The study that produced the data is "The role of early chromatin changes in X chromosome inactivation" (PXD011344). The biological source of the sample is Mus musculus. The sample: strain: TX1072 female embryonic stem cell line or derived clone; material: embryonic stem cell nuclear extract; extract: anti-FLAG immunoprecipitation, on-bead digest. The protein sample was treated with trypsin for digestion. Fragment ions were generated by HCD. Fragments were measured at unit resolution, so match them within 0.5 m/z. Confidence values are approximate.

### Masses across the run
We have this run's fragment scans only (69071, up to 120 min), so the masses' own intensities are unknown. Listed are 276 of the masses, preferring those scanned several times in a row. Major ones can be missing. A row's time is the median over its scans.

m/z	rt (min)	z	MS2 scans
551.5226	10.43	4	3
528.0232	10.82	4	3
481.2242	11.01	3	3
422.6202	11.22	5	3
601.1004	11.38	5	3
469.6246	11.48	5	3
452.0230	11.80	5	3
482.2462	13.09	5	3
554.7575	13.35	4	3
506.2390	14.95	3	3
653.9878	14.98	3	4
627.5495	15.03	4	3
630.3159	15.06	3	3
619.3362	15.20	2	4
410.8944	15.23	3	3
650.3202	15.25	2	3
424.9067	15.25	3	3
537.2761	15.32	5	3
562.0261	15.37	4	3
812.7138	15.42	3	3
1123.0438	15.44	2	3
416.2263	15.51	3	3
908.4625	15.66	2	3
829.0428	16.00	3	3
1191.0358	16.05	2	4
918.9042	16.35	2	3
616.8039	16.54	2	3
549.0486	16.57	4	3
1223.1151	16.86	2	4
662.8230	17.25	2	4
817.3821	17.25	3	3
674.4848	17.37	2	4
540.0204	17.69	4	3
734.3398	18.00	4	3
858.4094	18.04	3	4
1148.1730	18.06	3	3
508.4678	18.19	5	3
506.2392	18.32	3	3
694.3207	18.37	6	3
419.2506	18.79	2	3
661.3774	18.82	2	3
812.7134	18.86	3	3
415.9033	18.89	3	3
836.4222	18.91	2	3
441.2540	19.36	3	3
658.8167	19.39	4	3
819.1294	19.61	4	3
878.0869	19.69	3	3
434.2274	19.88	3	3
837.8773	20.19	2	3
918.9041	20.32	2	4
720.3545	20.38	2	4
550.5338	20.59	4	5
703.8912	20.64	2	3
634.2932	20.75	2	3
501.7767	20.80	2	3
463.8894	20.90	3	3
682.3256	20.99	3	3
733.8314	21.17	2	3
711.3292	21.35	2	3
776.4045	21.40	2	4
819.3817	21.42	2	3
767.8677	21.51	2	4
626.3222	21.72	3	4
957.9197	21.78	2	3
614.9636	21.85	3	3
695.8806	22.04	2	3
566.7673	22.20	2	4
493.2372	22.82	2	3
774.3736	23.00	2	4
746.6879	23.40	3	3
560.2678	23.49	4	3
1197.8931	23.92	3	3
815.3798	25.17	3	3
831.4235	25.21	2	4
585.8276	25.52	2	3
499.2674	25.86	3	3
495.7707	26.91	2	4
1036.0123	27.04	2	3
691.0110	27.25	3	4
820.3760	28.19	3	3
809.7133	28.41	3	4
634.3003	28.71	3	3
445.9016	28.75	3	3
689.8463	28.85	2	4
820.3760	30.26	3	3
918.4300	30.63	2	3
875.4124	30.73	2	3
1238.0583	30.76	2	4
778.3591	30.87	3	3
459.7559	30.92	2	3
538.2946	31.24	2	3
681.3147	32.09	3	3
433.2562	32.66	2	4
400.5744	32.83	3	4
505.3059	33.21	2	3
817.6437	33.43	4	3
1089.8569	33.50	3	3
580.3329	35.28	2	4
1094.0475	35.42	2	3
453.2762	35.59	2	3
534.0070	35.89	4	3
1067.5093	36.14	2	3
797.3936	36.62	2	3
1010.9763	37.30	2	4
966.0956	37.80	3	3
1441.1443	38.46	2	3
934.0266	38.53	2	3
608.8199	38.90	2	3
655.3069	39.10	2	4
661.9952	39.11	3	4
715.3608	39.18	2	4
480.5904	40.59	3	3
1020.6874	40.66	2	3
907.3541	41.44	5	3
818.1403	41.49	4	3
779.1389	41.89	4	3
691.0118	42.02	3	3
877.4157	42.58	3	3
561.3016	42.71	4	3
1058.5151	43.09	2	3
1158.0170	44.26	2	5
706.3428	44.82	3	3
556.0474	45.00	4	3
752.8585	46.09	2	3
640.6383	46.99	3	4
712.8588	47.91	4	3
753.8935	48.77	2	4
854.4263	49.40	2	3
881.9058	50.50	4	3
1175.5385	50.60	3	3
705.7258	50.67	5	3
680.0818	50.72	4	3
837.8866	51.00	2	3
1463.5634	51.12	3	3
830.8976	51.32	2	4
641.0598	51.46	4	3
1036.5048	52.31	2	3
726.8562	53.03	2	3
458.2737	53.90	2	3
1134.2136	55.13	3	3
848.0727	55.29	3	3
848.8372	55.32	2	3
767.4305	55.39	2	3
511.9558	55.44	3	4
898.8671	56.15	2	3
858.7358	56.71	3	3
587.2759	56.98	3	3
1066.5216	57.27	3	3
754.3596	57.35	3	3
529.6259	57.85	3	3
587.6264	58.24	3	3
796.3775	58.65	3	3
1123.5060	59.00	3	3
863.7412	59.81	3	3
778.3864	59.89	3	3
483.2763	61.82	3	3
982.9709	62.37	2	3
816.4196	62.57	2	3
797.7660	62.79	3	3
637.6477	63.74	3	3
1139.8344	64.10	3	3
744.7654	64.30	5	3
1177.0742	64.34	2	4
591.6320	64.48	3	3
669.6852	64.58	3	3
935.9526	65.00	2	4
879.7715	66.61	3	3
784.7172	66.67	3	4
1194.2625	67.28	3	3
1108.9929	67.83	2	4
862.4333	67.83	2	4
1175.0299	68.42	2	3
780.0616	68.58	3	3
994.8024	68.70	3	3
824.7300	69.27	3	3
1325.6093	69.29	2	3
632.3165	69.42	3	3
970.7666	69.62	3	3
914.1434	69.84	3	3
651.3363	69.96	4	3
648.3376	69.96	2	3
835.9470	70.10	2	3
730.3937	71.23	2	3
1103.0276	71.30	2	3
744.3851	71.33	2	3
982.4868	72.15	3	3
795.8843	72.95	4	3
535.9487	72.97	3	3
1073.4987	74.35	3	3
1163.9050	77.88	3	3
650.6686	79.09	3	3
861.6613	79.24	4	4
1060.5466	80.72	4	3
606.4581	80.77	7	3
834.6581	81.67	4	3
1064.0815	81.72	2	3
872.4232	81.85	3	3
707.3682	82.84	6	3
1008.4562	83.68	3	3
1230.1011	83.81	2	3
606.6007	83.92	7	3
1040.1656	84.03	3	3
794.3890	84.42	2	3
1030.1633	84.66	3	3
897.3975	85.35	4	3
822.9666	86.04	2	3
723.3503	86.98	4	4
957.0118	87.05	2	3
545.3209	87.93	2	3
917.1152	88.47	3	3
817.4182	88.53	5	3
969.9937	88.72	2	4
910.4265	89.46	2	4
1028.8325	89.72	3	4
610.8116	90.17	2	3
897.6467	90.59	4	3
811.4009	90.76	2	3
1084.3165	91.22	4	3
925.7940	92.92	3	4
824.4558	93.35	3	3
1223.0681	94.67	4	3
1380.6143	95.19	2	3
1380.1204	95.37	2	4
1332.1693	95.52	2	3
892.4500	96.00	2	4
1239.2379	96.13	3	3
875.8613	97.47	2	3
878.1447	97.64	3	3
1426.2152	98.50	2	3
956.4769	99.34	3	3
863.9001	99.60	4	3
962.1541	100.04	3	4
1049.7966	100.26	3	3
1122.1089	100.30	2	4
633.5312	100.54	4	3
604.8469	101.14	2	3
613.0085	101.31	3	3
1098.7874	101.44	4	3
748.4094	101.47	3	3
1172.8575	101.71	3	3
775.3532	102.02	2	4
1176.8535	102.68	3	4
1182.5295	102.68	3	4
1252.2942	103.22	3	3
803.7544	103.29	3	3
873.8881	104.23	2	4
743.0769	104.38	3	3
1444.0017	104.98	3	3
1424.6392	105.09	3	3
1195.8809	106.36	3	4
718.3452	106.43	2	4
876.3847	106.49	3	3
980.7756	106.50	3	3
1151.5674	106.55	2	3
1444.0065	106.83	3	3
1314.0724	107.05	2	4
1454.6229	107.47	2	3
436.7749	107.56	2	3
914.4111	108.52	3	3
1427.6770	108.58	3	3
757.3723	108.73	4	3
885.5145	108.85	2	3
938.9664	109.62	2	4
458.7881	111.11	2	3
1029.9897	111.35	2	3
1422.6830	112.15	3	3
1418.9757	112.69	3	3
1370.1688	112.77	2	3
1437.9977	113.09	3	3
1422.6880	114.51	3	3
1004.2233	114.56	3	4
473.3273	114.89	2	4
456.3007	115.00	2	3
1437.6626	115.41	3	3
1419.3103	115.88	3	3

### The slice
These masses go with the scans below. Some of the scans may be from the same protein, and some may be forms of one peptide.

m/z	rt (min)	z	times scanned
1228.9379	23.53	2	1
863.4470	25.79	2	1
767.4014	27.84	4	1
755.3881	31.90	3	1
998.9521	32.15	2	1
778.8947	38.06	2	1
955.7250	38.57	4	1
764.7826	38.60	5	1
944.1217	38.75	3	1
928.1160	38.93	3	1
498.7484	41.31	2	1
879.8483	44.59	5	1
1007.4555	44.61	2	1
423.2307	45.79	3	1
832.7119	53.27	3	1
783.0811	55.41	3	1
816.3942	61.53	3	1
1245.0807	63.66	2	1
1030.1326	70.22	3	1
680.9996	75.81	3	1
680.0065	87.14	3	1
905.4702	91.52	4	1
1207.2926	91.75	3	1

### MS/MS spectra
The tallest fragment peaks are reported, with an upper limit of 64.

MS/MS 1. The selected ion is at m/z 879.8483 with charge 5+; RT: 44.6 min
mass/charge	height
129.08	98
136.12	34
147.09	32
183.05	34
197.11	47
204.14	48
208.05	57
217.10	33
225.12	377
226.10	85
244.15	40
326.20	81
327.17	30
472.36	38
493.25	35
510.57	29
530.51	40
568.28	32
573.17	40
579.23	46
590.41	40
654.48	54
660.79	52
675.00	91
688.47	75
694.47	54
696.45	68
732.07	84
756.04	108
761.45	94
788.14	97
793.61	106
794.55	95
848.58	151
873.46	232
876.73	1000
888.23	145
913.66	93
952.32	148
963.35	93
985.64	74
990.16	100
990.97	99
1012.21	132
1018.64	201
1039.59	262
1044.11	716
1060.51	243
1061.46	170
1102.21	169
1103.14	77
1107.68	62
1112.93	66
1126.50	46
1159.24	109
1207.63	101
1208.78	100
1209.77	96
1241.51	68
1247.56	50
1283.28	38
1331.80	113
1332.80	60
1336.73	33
Candidate: SHTITRPPENKDDDKPFTISVNPNDKLKFPIMENGSQGK
Match probability: 90%
Labelled peaks: 225.12 b_2 | 1060.51 y_10 | 873.46 b_8-NH3 | 1061.46 y_10 13C | 1102.21 y_20 2+ | 952.32 y_17 2+ | 888.23 y_24 3+ | 793.61 b_7 | 1207.63 y_11 | 990.16 b_17 2+ | 129.08 y_1-H2O | 963.35 y_9 | 732.07 b_19 3+ | 326.20 b_3 | 696.45 b_6 | 204.14 y_2 | 197.11 a_2 | 1126.50 y_30 3+ | 590.41 y_6 | 147.09 y_1 | 510.57 b_9 2+

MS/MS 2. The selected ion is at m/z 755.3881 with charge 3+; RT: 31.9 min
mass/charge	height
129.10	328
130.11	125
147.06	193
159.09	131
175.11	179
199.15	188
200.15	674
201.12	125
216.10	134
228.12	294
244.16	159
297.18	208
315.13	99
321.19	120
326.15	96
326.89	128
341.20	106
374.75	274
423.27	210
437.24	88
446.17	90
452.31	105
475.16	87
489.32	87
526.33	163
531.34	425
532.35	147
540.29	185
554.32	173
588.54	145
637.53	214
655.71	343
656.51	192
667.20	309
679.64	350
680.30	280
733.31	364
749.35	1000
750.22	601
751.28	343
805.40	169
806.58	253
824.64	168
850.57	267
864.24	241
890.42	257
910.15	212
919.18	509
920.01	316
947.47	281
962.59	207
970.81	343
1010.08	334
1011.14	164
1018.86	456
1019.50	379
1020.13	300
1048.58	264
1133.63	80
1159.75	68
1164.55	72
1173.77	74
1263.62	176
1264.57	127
Candidate: LNLSSFNELDILCNEEILGK
Match probability: 90%
Labelled peaks: 919.18 y_16 2+ | 1018.86 y_9 or b_9 | 1019.50 y_18 2+ | 962.59 y_17 2+ | 216.10 y_4 2+ | 1133.63 b_10

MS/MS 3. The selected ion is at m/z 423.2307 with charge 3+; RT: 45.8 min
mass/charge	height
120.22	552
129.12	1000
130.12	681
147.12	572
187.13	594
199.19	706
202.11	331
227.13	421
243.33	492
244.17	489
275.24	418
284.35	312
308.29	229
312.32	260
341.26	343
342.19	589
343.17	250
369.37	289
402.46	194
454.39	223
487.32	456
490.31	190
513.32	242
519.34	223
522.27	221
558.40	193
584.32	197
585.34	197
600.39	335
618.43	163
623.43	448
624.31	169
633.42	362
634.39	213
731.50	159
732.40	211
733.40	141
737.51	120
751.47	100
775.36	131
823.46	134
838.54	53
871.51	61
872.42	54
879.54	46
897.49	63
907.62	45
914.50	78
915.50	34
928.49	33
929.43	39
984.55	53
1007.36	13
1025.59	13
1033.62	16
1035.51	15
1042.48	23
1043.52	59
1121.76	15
Candidate: not identified

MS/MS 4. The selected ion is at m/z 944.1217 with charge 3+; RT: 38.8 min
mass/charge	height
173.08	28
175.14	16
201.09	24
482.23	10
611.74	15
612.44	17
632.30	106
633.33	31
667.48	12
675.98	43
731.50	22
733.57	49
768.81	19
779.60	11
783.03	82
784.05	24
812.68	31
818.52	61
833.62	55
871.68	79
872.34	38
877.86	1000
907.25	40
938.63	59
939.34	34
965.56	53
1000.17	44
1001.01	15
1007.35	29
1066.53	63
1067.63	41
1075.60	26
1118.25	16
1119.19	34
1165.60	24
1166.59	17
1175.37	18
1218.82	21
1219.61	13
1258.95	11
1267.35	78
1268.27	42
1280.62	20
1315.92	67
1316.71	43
Candidate: AEPPSLSGESHDSKQDVTFSVPSSSVR
Match probability: 99%
Labelled peaks: 877.86 y_25 3+ | 632.30 y_6 | 1267.35 y_24 2+ | 1315.92 y_25 2+ | 1066.53 y_10 | 818.52 y_8 | 938.63 y_17 2+ | 833.62 b_16 2+ | 965.56 y_9 | 1067.63 y_10 13C | 812.68 y_15 2+ | 633.33 y_6 13C | 173.08 a_2 | 201.09 b_2 | 1165.60 y_11 | 731.50 y_7 | 1218.82 y_23 2+ | 1280.62 y_12 | 1166.59 y_11 13C | 175.14 y_1 | 482.23 b_5

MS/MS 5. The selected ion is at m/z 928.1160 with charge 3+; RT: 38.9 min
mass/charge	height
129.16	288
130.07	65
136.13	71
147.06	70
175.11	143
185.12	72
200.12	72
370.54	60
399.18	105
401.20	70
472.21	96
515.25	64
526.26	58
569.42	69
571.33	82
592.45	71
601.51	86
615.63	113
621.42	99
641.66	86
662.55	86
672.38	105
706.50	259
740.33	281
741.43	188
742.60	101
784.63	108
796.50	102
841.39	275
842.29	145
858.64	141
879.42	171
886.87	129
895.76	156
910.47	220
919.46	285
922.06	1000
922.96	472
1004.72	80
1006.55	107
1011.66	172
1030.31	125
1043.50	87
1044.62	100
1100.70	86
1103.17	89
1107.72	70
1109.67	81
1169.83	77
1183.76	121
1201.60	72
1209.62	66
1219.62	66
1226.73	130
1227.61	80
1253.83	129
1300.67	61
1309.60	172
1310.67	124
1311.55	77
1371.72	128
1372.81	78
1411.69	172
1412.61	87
Candidate: DSKPMLVGSGAASVAPSSEAVTPEDHSR
Match probability: 99%
Labelled peaks: 922.06 b_20 2+ | 740.33 y_6 | 841.39 y_7 | 706.50 y_13 2+ | 1411.69 y_13 | 842.29 y_7 13C | 175.11 y_1 | 1226.73 y_25 2+ | 886.87 b_19 2+ | 1371.72 b_15 | 1183.76 b_25-H2O 2+ | 1006.55 y_21 2+ | 399.18 y_3 | 672.38 b_6 | 1043.50 b_11 | 1412.61 y_13 13C | 601.51 b_13 2+ | 1372.81 b_15 13C | 185.12 b_2-H2O | 1201.60 b_13 | 200.12 y_3 2+ | 1209.62 y_11-H2O | 1300.67 b_14 | 370.54 y_6 2+

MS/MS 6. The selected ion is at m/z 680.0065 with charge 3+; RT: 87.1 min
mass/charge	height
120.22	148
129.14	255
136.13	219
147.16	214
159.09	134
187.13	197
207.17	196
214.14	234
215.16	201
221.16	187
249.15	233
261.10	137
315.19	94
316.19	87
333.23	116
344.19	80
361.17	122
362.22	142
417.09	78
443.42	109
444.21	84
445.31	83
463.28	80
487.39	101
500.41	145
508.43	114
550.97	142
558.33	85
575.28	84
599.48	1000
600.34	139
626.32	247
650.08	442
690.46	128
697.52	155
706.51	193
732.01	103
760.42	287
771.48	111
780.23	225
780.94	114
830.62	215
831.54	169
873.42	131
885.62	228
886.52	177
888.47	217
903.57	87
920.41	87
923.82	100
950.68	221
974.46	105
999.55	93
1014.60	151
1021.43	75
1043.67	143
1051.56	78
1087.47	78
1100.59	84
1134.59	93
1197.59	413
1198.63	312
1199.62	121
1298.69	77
Candidate: GSSFTFLTPGPHWDFTLK
Match probability: 99%
Labelled peaks: 599.48 y_10 2+ | 650.08 y_11 2+ | 1197.59 y_10 | 1198.63 y_10 13C | 129.14 y_1-H2O | 214.14 b_3-H2O | 780.23 y_13 2+ | 830.62 y_14 2+ or b_15-H2O 2+ | 147.16 y_1 | 706.51 y_12 2+ | 697.52 y_12-H2O 2+ | 120.22 F immonium | 1043.67 y_8 | 550.97 y_9 2+ | 159.09 W immonium | 361.17 y_3 or b_4-H2O | 508.43 y_4 | 920.41 b_9-H2O | 1100.59 y_9 | 463.28 b_5-NH3 | 344.19 y_3-NH3 | 1298.69 y_11

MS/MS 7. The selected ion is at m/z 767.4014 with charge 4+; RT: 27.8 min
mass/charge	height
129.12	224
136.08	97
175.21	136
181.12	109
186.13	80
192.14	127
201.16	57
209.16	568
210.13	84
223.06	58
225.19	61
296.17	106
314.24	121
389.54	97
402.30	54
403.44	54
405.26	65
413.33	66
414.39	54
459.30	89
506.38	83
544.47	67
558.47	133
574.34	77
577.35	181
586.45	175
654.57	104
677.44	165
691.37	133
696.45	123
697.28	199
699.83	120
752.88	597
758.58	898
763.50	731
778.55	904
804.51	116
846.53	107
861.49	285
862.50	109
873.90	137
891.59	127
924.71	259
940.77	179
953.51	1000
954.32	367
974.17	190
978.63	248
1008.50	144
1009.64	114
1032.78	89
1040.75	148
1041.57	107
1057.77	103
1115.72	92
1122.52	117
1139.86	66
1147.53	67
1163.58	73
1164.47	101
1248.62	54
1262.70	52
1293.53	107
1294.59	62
Candidate: AHSGGNTYEGKEYKDSIIHSLPAPRPLK at M+1
Match probability: 90%
Labelled peaks: 953.51 y_26 3+ | 778.55 y_7 | 763.50 b_21 3+ or y_14-H2O 2+ | 752.88 b_14-H2O 2+ | 209.16 b_2 | 978.63 y_9 | 129.12 y_1-H2O | 558.47 y_10 2+ or y_15 3+ | 891.59 y_8 | 181.12 a_2 | 296.17 b_3 | 136.08 Y immonium | 1115.72 y_10 | 459.30 b_9 2+ | 1139.86 y_20 2+ | 1262.70 y_22-H2O 2+

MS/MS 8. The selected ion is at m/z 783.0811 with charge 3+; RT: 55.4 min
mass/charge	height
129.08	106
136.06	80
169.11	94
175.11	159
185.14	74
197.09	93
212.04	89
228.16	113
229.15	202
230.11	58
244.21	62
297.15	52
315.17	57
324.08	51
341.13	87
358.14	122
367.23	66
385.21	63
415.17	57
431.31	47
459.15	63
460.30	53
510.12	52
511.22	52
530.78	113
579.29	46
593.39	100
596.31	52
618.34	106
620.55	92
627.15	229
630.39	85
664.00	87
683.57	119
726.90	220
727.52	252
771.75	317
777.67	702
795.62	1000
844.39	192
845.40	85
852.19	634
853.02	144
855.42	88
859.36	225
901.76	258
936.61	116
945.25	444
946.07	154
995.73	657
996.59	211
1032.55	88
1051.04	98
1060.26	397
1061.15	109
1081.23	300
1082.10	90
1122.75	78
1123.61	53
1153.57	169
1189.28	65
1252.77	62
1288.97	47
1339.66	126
Candidate: NNETSVIHSLPFGELLAGHRR
Match probability: 99%
Labelled peaks: 795.62 y_14 2+ | 995.73 y_18 2+ | 852.19 y_15 2+ | 945.25 y_17 2+ | 1060.26 y_19 2+ | 901.76 y_16 2+ | 627.15 y_11 2+ or b_6-H2O | 726.90 y_13 2+ | 229.15 b_2 | 175.11 y_1 | 1339.66 b_12 | 358.14 b_3 | 683.57 y_12 2+ | 530.78 y_14 3+ | 1051.04 y_19-H2O 2+ | 212.04 b_2-NH3 | 341.13 b_3-NH3 | 630.39 y_17 3+ | 459.15 b_4 | 1252.77 y_11 | 596.31 y_5 | 579.29 y_5-NH3

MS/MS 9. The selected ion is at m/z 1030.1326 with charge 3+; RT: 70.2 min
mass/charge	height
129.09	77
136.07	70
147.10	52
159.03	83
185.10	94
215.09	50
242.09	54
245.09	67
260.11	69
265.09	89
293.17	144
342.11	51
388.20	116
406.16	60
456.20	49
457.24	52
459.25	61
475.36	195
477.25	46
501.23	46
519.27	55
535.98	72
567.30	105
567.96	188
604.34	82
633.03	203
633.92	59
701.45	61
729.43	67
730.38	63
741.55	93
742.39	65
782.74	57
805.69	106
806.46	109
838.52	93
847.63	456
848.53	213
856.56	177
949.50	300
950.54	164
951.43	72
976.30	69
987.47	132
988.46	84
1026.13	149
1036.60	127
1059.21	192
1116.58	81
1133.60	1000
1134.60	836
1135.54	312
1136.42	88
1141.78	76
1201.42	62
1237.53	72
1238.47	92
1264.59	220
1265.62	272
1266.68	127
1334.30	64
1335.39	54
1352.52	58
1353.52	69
Candidate: EYLAECRDQEDEETIMPSPTFSELQK
Match probability: 98%
Labelled peaks: 1133.60 y_10 | 1134.60 y_10 13C | 847.63 b_14-H2O 2+ | 949.50 y_8 | 1264.59 y_11 | 633.03 y_11 2+ | 475.36 y_8 2+ | 856.56 b_14 2+ | 950.54 y_8 13C | 293.17 b_2 | 987.47 y_25 3+ | 1036.60 y_9 | 388.20 y_3 or b_3-H2O | 805.69 b_13 2+ | 567.30 y_10 2+ | 741.55 b_12 2+ | 265.09 a_2 | 604.34 y_5 | 1116.58 y_10-NH3 | 129.09 y_1-H2O | 1237.53 b_10 | 136.07 Y immonium | 459.25 b_4-H2O | 406.16 b_3 | 1352.52 b_11 | 147.10 y_1 | 477.25 b_4

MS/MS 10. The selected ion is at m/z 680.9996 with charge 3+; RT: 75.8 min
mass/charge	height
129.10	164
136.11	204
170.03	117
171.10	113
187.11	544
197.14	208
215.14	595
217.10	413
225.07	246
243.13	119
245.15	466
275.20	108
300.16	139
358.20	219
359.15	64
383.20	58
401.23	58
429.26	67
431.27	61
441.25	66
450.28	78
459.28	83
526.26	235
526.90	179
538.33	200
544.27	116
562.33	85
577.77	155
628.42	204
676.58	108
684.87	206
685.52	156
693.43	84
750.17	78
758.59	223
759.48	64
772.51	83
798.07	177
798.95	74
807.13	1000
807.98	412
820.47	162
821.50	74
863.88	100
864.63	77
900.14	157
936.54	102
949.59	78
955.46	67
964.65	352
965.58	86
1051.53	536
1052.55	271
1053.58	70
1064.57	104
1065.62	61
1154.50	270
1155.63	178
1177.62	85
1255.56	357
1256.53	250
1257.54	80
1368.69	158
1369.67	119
Candidate: ELGEPFLTCPNFNEFRK
Match probability: 99%
Labelled peaks: 807.13 y_13 2+ | 215.14 a_2 | 1051.53 y_8 | 1255.56 y_10 | 1052.55 y_8 13C | 1154.50 y_9 | 1256.53 y_10 13C | 225.07 b_2-H2O | 526.26 b_5 or y_8 2+ | 758.59 y_12 2+ | 684.87 y_11 2+ | 628.42 y_10 2+ | 538.33 y_13 3+ | 1155.63 y_9 13C | 798.07 y_13-H2O 2+ | 129.10 y_1-H2O | 1368.69 y_11 | 900.14 y_15 2+ | 577.77 y_9 2+ | 300.16 b_3 | 243.13 b_2 | 1369.67 y_11 13C | 544.27 b_10 2+ | 936.54 y_7-H2O | 562.33 y_4-NH3 | 693.43 y_5 | 450.28 y_3 | 429.26 b_4 | 401.23 a_4

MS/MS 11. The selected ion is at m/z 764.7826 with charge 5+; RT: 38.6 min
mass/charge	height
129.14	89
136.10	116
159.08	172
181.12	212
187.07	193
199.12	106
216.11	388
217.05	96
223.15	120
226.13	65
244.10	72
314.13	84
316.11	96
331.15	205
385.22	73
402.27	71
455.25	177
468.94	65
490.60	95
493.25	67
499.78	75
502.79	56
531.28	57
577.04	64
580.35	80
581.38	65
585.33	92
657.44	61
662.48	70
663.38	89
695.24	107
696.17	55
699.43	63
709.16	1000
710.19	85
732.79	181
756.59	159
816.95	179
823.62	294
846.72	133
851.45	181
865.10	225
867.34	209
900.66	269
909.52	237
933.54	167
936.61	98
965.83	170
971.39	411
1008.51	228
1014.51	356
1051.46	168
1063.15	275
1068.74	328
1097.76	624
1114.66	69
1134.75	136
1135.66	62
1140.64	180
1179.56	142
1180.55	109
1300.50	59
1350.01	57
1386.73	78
Candidate: SQDAESYQNVVELKEDKKPQNPIQDNLENYRK
Match probability: 99%
Labelled peaks: 709.16 y_5 | 971.39 y_24 3+ | 216.11 b_2 | 909.52 b_8 or b_16-H2O 2+ | 865.10 y_14 2+ | 867.34 y_21 3+ | 331.15 b_3 | 1140.64 y_28 3+ | 455.25 b_8 2+ | 1051.46 y_8 | 933.54 y_23 3+ | 1179.56 y_9 | 136.10 Y immonium | 1180.55 y_9 13C | 199.12 b_2-NH3 | 936.61 y_7 | 129.14 y_1-H2O | 710.19 y_5 13C | 314.13 b_3-NH3 | 580.35 y_4 | 385.22 b_4-NH3 | 402.27 b_4 | 662.48 y_16 3+ | 468.94 y_7 2+ | 1300.50 y_21 2+ | 1350.01 y_22 2+ | 531.28 b_5

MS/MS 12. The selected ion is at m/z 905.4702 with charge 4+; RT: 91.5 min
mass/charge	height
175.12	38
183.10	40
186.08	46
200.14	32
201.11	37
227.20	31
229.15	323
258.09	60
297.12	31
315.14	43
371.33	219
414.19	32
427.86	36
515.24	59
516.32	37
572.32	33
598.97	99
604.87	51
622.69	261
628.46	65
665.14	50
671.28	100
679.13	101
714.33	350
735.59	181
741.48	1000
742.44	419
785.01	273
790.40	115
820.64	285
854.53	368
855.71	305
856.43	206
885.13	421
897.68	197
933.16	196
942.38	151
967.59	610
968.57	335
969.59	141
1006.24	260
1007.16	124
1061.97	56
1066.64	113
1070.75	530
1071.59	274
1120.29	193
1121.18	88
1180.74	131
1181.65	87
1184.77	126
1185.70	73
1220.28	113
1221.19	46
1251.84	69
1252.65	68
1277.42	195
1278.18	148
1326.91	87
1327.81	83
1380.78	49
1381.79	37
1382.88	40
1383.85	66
Candidate: MVFHPEREGGSEIVAATAQEVEANVLIPQEVLR
Match probability: 99%
Labelled peaks: 741.48 y_6 | 967.59 y_8 | 1070.75 b_20 2+ | 885.13 b_25 3+ | 742.44 y_6 13C | 854.53 y_7 | 714.33 b_20 3+ | 968.57 y_8 13C | 820.64 b_15 2+ | 785.01 b_14 2+ | 1006.24 b_19 2+ | 371.33 b_6 2+ or y_6 2+ | 897.68 b_17-H2O 2+ or b_7 | 933.16 b_18-H2O 2+ | 1277.42 b_24 2+ | 1120.29 b_21 2+ | 735.59 b_13 2+ | 942.38 b_18 2+ | 1180.74 y_10 | 1184.77 b_22 2+ | 790.40 b_22 3+ | 1220.28 b_23 2+ | 1066.64 y_9 | 679.13 b_12 2+ | 671.28 b_19 3+ | 1181.65 y_10 13C | 1326.91 b_25 2+ | 1251.84 y_11 | 1252.65 y_11 13C | 258.09 b_4 2+ | 515.24 b_4 | 1380.78 y_12 | 175.12 y_1 | 1381.79 y_12 13C | 427.86 y_7 2+

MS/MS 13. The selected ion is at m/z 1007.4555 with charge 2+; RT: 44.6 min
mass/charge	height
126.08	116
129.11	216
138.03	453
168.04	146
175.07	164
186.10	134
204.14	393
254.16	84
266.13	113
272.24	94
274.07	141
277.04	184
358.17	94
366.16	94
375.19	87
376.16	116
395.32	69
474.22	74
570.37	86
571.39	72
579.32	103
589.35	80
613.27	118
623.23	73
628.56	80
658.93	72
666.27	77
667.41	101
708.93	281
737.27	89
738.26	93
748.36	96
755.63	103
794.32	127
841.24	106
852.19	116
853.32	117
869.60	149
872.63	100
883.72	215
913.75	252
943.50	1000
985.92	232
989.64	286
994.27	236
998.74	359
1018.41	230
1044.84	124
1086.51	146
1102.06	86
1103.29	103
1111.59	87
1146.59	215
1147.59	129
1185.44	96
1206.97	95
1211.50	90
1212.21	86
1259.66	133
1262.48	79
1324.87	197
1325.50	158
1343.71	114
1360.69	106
Candidate: EFVYDTIQSHQYQCPR
Match probability: 99%
Labelled peaks: 998.74 precursor-H2O 2+ | 1018.41 y_8 | 1146.59 y_9 | 277.04 b_2 | 175.07 y_1 | 869.60 y_14 2+ | 1259.66 y_10 | 1147.59 y_9 13C | 794.32 y_6 | 376.16 b_3 | 1360.69 y_11 | 272.24 y_2 | 358.17 b_3-H2O or y_3-NH3 | 738.26 y_12 2+ or b_6-NH3 | 737.27 b_6-H2O | 375.19 y_3 | 254.16 y_2-H2O | 666.27 y_5

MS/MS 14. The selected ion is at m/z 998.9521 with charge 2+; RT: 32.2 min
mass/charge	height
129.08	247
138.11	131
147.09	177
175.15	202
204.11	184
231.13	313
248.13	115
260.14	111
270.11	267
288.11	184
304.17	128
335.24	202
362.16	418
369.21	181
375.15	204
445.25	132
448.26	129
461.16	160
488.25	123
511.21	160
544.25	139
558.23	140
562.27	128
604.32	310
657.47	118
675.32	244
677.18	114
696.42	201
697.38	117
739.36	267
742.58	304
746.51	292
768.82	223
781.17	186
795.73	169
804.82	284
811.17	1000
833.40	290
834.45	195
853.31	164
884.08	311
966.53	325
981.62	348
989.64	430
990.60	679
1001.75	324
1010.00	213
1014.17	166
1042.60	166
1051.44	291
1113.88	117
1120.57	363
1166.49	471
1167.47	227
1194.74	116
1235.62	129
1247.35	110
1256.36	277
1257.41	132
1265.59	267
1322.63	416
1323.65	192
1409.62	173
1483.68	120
Candidate: SSIVSNGSVDSMSAAGQDER
Match probability: 99%
Labelled peaks: 1166.49 y_11 | 989.64 precursor-H2O 2+ | 1322.63 b_14 | 604.32 y_5 | 746.51 y_7 | 1051.44 y_10 | 833.40 y_8 | 1265.59 y_12 | 270.11 b_3-H2O | 675.32 y_6 | 1167.47 y_11 13C | 175.15 b_2 or y_1 | 834.45 y_8 13C | 1323.65 b_14 13C | 288.11 b_3 | 369.21 b_4-H2O | 147.09 a_2 | 1409.62 y_14 | 304.17 y_2 | 260.14 a_3

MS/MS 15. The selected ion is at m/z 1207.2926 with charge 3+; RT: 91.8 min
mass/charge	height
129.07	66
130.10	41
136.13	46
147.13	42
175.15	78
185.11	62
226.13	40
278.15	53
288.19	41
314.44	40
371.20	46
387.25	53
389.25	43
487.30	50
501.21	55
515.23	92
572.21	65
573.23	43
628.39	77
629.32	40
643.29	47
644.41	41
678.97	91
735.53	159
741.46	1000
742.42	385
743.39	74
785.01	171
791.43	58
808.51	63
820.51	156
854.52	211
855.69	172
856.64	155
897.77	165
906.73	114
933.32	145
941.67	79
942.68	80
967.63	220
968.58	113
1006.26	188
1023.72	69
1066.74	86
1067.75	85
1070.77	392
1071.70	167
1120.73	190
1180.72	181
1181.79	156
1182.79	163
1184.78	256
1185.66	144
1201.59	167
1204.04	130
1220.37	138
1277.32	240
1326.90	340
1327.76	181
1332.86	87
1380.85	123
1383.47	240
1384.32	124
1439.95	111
Candidate: MVFHPEREGGSEIVAATAQEVEANVLIPQEVLR at M+1
Match probability: 90%
Labelled peaks: 741.46 y_6 | 1070.77 b_20 2+ | 742.42 y_6 13C | 1326.90 b_25 2+ | 1184.78 b_22 2+ | 1383.47 b_26 2+ | 1277.32 b_24 2+ | 967.63 y_8 | 854.52 y_7 | 1006.26 b_19 2+ | 1180.72 y_10 | 785.01 b_14 2+ | 735.53 b_13 2+ | 820.51 b_15 2+ | 1181.79 y_10 13C | 1220.37 b_23 2+ | 1380.85 y_12 | 906.73 b_17 2+ | 968.58 y_8 13C | 1439.95 y_27 2+ or b_27 2+ | 515.23 b_4 | 678.97 b_12 2+ | 1066.74 y_9 | 175.15 y_1 | 387.25 y_3 | 487.30 a_4 | 288.19 y_2

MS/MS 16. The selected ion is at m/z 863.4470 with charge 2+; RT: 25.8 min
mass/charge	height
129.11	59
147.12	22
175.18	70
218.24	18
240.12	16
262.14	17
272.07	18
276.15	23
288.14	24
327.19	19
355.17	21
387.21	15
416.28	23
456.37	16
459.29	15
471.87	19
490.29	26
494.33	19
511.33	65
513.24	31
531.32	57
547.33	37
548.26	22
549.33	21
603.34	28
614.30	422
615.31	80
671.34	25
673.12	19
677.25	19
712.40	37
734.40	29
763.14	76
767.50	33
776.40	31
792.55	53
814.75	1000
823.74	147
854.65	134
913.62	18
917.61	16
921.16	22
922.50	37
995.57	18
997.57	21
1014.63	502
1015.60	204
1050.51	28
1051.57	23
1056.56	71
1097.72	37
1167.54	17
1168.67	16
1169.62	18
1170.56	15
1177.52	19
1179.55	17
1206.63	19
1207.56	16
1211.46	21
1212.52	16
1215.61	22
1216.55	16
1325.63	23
Candidate: KM[+15.9949]PFSYPQQITIEK
Match probability: 80%
Labelled peaks: 854.65 precursor-H2O 2+ | 129.11 y_1-H2O | 603.34 y_5 | 490.29 y_4 | 147.12 y_1 | 355.17 b_3-H2O

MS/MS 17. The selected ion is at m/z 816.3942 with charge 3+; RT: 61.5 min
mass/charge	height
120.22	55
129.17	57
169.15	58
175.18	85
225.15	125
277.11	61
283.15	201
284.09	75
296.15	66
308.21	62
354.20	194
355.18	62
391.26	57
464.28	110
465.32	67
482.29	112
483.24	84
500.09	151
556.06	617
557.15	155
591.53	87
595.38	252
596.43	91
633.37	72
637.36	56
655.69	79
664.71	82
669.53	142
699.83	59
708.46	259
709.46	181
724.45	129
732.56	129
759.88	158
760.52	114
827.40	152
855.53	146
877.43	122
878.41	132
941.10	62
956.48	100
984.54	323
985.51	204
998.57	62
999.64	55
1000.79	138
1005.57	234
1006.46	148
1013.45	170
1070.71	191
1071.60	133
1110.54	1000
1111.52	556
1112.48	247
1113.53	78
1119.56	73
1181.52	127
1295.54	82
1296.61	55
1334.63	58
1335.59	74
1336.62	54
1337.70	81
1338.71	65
Candidate: SHASVIIFEPANAPGECSGYIER
Match probability: 99%
Labelled peaks: 1110.54 y_10 | 556.06 y_10 2+ | 1111.52 y_10 13C | 984.54 b_9 | 708.46 b_7 | 595.38 b_6 | 985.51 b_9 13C | 1013.45 y_9 | 827.40 y_7 | 855.53 b_8 | 669.53 b_13 2+ | 724.45 y_6 | 732.56 y_14 2+ | 1181.52 y_11 | 225.15 b_2 | 482.29 b_5 | 464.28 b_5-H2O | 956.48 y_8 | 596.43 b_6 13C | 591.53 y_11 2+ | 175.18 y_1 | 1295.54 y_12 | 1337.70 b_13 | 296.15 b_3 | 1338.71 b_13 13C | 637.36 y_5 | 120.22 F immonium | 1296.61 y_12 13C

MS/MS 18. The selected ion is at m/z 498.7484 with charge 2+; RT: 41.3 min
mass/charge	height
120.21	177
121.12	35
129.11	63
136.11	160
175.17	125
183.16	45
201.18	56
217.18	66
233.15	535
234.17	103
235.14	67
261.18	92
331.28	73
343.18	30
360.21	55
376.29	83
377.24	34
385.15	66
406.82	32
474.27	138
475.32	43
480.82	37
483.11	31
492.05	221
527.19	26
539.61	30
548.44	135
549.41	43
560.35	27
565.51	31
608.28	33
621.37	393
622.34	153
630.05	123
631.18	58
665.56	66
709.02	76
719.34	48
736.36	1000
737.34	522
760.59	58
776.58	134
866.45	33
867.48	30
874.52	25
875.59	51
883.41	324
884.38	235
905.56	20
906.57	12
Candidate: LFDFNNAR
Match probability: 99%
Labelled peaks: 736.36 y_6 | 233.15 a_2 | 737.34 y_6 13C | 621.37 y_5 | 883.41 y_7 | 884.38 y_7 13C | 120.21 F immonium | 622.34 y_5 13C | 474.27 y_4 | 175.17 y_1 | 261.18 b_2 | 376.29 b_3 | 360.21 y_3 | 719.34 y_6-NH3 | 475.32 y_4 13C | 866.45 y_7-NH3 | 343.18 y_3-NH3

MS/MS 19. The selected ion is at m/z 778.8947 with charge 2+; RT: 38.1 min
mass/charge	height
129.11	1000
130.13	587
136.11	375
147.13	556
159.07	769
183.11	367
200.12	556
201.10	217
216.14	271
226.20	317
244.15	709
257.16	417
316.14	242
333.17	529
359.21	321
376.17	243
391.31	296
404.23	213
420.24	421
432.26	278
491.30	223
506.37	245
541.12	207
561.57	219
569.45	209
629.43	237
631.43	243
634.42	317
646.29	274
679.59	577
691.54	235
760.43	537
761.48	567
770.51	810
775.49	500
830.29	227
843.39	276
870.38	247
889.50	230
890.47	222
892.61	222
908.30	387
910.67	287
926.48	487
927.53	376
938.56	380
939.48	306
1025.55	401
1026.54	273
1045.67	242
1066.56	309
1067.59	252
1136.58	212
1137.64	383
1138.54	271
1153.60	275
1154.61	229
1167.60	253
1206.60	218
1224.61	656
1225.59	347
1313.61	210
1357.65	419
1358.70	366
Candidate: AQGFQVEYKDFPK
Match probability: 99%
Labelled peaks: 129.11 y_1-H2O | 244.15 y_2 | 679.59 y_11 2+ | 200.12 b_2 | 147.13 y_1 | 760.43 b_7 | 926.48 y_7 | 1357.65 y_11 | 257.16 b_3 | 1025.55 y_8 | 136.11 Y immonium | 183.11 b_2-NH3 | 1358.70 y_11 13C | 634.42 y_5 | 226.20 y_2-H2O | 391.31 y_3 | 1153.60 y_9 | 1026.54 y_8 13C | 506.37 y_4 | 376.17 a_4 | 631.43 b_6 | 1154.61 y_9 13C | 404.23 b_4 | 1136.58 y_9-NH3 | 1313.61 b_11

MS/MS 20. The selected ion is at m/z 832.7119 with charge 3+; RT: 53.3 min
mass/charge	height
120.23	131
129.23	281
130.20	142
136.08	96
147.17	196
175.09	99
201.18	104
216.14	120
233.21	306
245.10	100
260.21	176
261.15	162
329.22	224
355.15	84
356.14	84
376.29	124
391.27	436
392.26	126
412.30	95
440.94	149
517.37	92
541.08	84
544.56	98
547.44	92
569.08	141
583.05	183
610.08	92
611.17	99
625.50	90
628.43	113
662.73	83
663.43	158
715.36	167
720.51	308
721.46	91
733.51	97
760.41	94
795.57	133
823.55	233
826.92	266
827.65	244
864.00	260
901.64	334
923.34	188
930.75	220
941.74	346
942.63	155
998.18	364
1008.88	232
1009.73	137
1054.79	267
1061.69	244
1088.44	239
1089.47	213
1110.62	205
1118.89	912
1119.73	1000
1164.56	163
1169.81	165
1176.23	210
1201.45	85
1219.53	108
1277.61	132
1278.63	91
Candidate: LFDFNNARDALMGNSDSSEHQK
Match probability: 99%
Labelled peaks: 1118.89 y_20 2+ | 233.21 a_2 | 826.92 precursor-H2O 3+ | 1088.44 y_10 | 930.75 y_17 2+ | 147.17 y_1 | 583.05 b_10 2+ or y_16 3+ | 715.36 y_6 | 1164.56 b_10 | 1277.61 b_11 | 120.23 F immonium | 376.29 b_3 or b_6 2+ | 628.43 y_5 | 1219.53 y_11 | 733.51 b_13 2+ | 412.30 y_3 | 547.44 b_9 2+ | 1278.63 b_11 13C | 541.08 y_4

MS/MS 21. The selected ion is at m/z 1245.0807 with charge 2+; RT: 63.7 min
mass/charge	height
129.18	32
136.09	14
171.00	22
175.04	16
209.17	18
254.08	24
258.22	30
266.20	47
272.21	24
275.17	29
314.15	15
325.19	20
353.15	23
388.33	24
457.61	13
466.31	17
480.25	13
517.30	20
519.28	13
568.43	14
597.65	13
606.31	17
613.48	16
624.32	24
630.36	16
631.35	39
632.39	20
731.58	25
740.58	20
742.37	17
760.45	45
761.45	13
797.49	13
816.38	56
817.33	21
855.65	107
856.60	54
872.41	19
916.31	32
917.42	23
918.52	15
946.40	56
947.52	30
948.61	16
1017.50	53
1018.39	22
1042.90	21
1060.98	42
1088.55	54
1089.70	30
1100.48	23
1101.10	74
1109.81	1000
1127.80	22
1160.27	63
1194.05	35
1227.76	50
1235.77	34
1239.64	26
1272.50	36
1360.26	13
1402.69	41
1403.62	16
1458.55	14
Candidate: GLTPPASYNADGEQAAWENELQK
Match probability: 99%
Labelled peaks: 1109.81 y_20 2+ | 1160.27 y_21 2+ | 946.40 y_7 | 1088.55 y_9 | 1017.50 y_8 | 760.45 y_6 | 1060.98 y_19 2+ | 1402.69 y_12 | 631.35 y_5 | 129.18 y_1-H2O | 258.22 y_2-NH3 | 947.52 y_7 13C | 1089.70 y_9 13C | 275.17 y_2 | 388.33 y_3 | 254.08 b_3-H2O | 272.21 b_3 | 624.32 b_7 | 1100.48 y_20-H2O 2+ | 1018.39 y_8 13C | 171.00 b_2 | 632.39 y_5 13C | 517.30 y_4 | 606.31 b_7-H2O | 466.31 b_5 | 1403.62 y_12 13C | 136.09 Y immonium | 519.28 b_6-H2O | 761.45 y_6 13C

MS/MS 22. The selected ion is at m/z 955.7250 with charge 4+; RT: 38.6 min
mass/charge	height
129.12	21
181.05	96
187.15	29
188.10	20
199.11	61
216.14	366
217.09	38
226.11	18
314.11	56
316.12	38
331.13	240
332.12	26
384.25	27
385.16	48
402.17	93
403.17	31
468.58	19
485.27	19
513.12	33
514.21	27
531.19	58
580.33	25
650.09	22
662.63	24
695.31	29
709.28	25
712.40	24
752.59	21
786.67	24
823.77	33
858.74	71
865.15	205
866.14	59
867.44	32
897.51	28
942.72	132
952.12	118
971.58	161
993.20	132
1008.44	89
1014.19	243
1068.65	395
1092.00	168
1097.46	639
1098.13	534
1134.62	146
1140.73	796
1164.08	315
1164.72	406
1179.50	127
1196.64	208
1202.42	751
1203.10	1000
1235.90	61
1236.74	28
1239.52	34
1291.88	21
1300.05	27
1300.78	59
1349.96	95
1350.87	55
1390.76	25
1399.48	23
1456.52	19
Same neutral mass as scan 11, at another charge and at about the same time. Recurring here: scan 11's y_5, y_9, y_14 2+, y_16 3+, y_21 2+, y_22 2+, y_24 3+ and y_28 3+.
Candidate: SQDAESYQNVVELKEDKKPQNPIQDNLENYRK
Match probability: 99%
Labelled peaks: 1140.73 y_28 3+ | 1202.42 y_30 3+ | 1097.46 y_27 3+ | 1068.65 y_26 3+ | 216.14 b_2 | 1164.08 y_29 3+ | 1014.19 y_25 3+ | 331.13 b_3 | 1196.64 y_30-H2O 3+ or y_30-NH3 3+ | 865.15 y_14 2+ | 971.58 y_24 3+ | 1134.62 y_28-H2O 3+ or y_28-NH3 3+ | 993.20 y_16 2+ | 1179.50 y_9 | 1349.96 y_22 2+ | 402.17 b_4 | 199.11 b_2-NH3 | 1235.90 y_20 2+ | 531.19 b_5 | 314.11 b_3-NH3 | 385.16 b_4-NH3 | 513.12 b_5-H2O | 403.17 b_4 13C | 384.25 b_4-H2O | 1300.05 y_21 2+ | 709.28 y_5 | 580.33 y_4 | 786.67 y_19 3+ | 662.63 y_16 3+ | 1399.48 y_23 2+ | 752.59 y_12 2+ | 129.12 y_1-H2O

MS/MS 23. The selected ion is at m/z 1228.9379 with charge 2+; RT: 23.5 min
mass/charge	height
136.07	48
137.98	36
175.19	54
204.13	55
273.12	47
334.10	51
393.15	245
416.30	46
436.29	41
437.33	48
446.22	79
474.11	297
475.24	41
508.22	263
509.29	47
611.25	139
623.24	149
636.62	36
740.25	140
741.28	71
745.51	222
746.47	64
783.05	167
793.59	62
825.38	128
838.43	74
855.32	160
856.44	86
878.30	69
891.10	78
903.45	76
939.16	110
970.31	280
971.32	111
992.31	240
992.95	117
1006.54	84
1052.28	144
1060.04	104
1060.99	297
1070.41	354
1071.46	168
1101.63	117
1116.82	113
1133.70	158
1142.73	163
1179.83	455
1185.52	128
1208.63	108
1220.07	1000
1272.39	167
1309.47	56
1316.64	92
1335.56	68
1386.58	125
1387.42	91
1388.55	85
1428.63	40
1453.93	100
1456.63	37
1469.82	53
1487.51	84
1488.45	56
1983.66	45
Candidate: [+42.0106]-MYHHEDDTNSDMNSDDDMSR
Match probability: 99%
Labelled peaks: 1220.07 precursor-H2O 2+ | 1070.41 y_9 | 1060.99 y_18 2+ | 474.11 b_3 | 970.31 b_7 | 508.22 y_4 | 393.15 y_3 | 992.31 y_17 2+ | 1272.39 y_11 or b_10 | 1142.73 y_19 2+ | 855.32 b_6 | 623.24 y_5 | 740.25 b_5 | 611.25 b_4 | 825.38 y_7 | 1185.52 b_9 or y_10 | 1386.58 y_12 | 971.32 b_7 13C | 939.16 y_8 | 856.44 b_6 13C | 1487.51 y_13 | 446.22 a_3 | 741.28 b_5 13C | 1488.45 y_13 13C | 175.19 y_1 | 136.07 Y immonium | 509.29 y_4 13C | 1983.66 y_17 | 475.24 b_3 13C

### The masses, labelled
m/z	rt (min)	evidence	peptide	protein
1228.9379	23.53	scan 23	[+42.0106]-MYHHEDDTNSDMNSDDDMSR	Peg3
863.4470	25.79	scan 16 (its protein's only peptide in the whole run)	KM[+15.9949]PFSYPQQITIEK (uncertain)	Hs3st5, if the peptide is right (rests on one peptide)
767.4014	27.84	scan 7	AHSGGNTYEGKEYKDSIIHSLPAPRPLK at M+1	Peg3
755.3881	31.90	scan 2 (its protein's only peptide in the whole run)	LNLSSFNELDILCNEEILGK	PcgF3 (rests on one peptide)
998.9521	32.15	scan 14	SSIVSNGSVDSMSAAGQDER	Rapgef6
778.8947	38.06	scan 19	AQGFQVEYKDFPK	Stau1
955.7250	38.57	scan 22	SQDAESYQNVVELKEDKKPQNPIQDNLENYRK	Peg3
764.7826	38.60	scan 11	SQDAESYQNVVELKEDKKPQNPIQDNLENYRK	Peg3
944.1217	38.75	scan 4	AEPPSLSGESHDSKQDVTFSVPSSSVR	Peg3
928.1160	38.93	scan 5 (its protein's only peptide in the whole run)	DSKPMLVGSGAASVAPSSEAVTPEDHSR	Ttc3 (rests on one peptide)
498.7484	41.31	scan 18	LFDFNNAR	Peg3
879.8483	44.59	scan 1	SHTITRPPENKDDDKPFTISVNPNDKLKFPIMENGSQGK	Peg3
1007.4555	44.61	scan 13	EFVYDTIQSHQYQCPR	Traf4
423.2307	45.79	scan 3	not assigned	-
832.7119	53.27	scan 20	LFDFNNARDALMGNSDSSEHQK	Peg3
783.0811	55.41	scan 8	NNETSVIHSLPFGELLAGHRR	Peg3
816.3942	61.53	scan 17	SHASVIIFEPANAPGECSGYIER	Peg3
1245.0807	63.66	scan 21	GLTPPASYNADGEQAAWENELQK	a variant or close relative of Erc1
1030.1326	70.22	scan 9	EYLAECRDQEDEETIMPSPTFSELQK	Peg3
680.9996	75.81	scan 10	ELGEPFLTCPNFNEFRK	Peg3
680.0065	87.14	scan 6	GSSFTFLTPGPHWDFTLK	Net1
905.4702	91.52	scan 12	MVFHPEREGGSEIVAATAQEVEANVLIPQEVLR	Peg3
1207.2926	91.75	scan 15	MVFHPEREGGSEIVAATAQEVEANVLIPQEVLR at M+1	Peg3

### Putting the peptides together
- Scans 1, 4, 7, 8, 9, 10, 11, 12, 15, 17, 18, 20, 22 and 23: 12 peptides of Paternally-expressed gene 3 protein (Peg3, Q3URU2). These scans cover residues 1-20, 97-128, 403-428, 496-512, 576-597, 620-658, 704-731, 784-810, 826-846, 1336-1368 and 1509-1531 of its 1571 residues.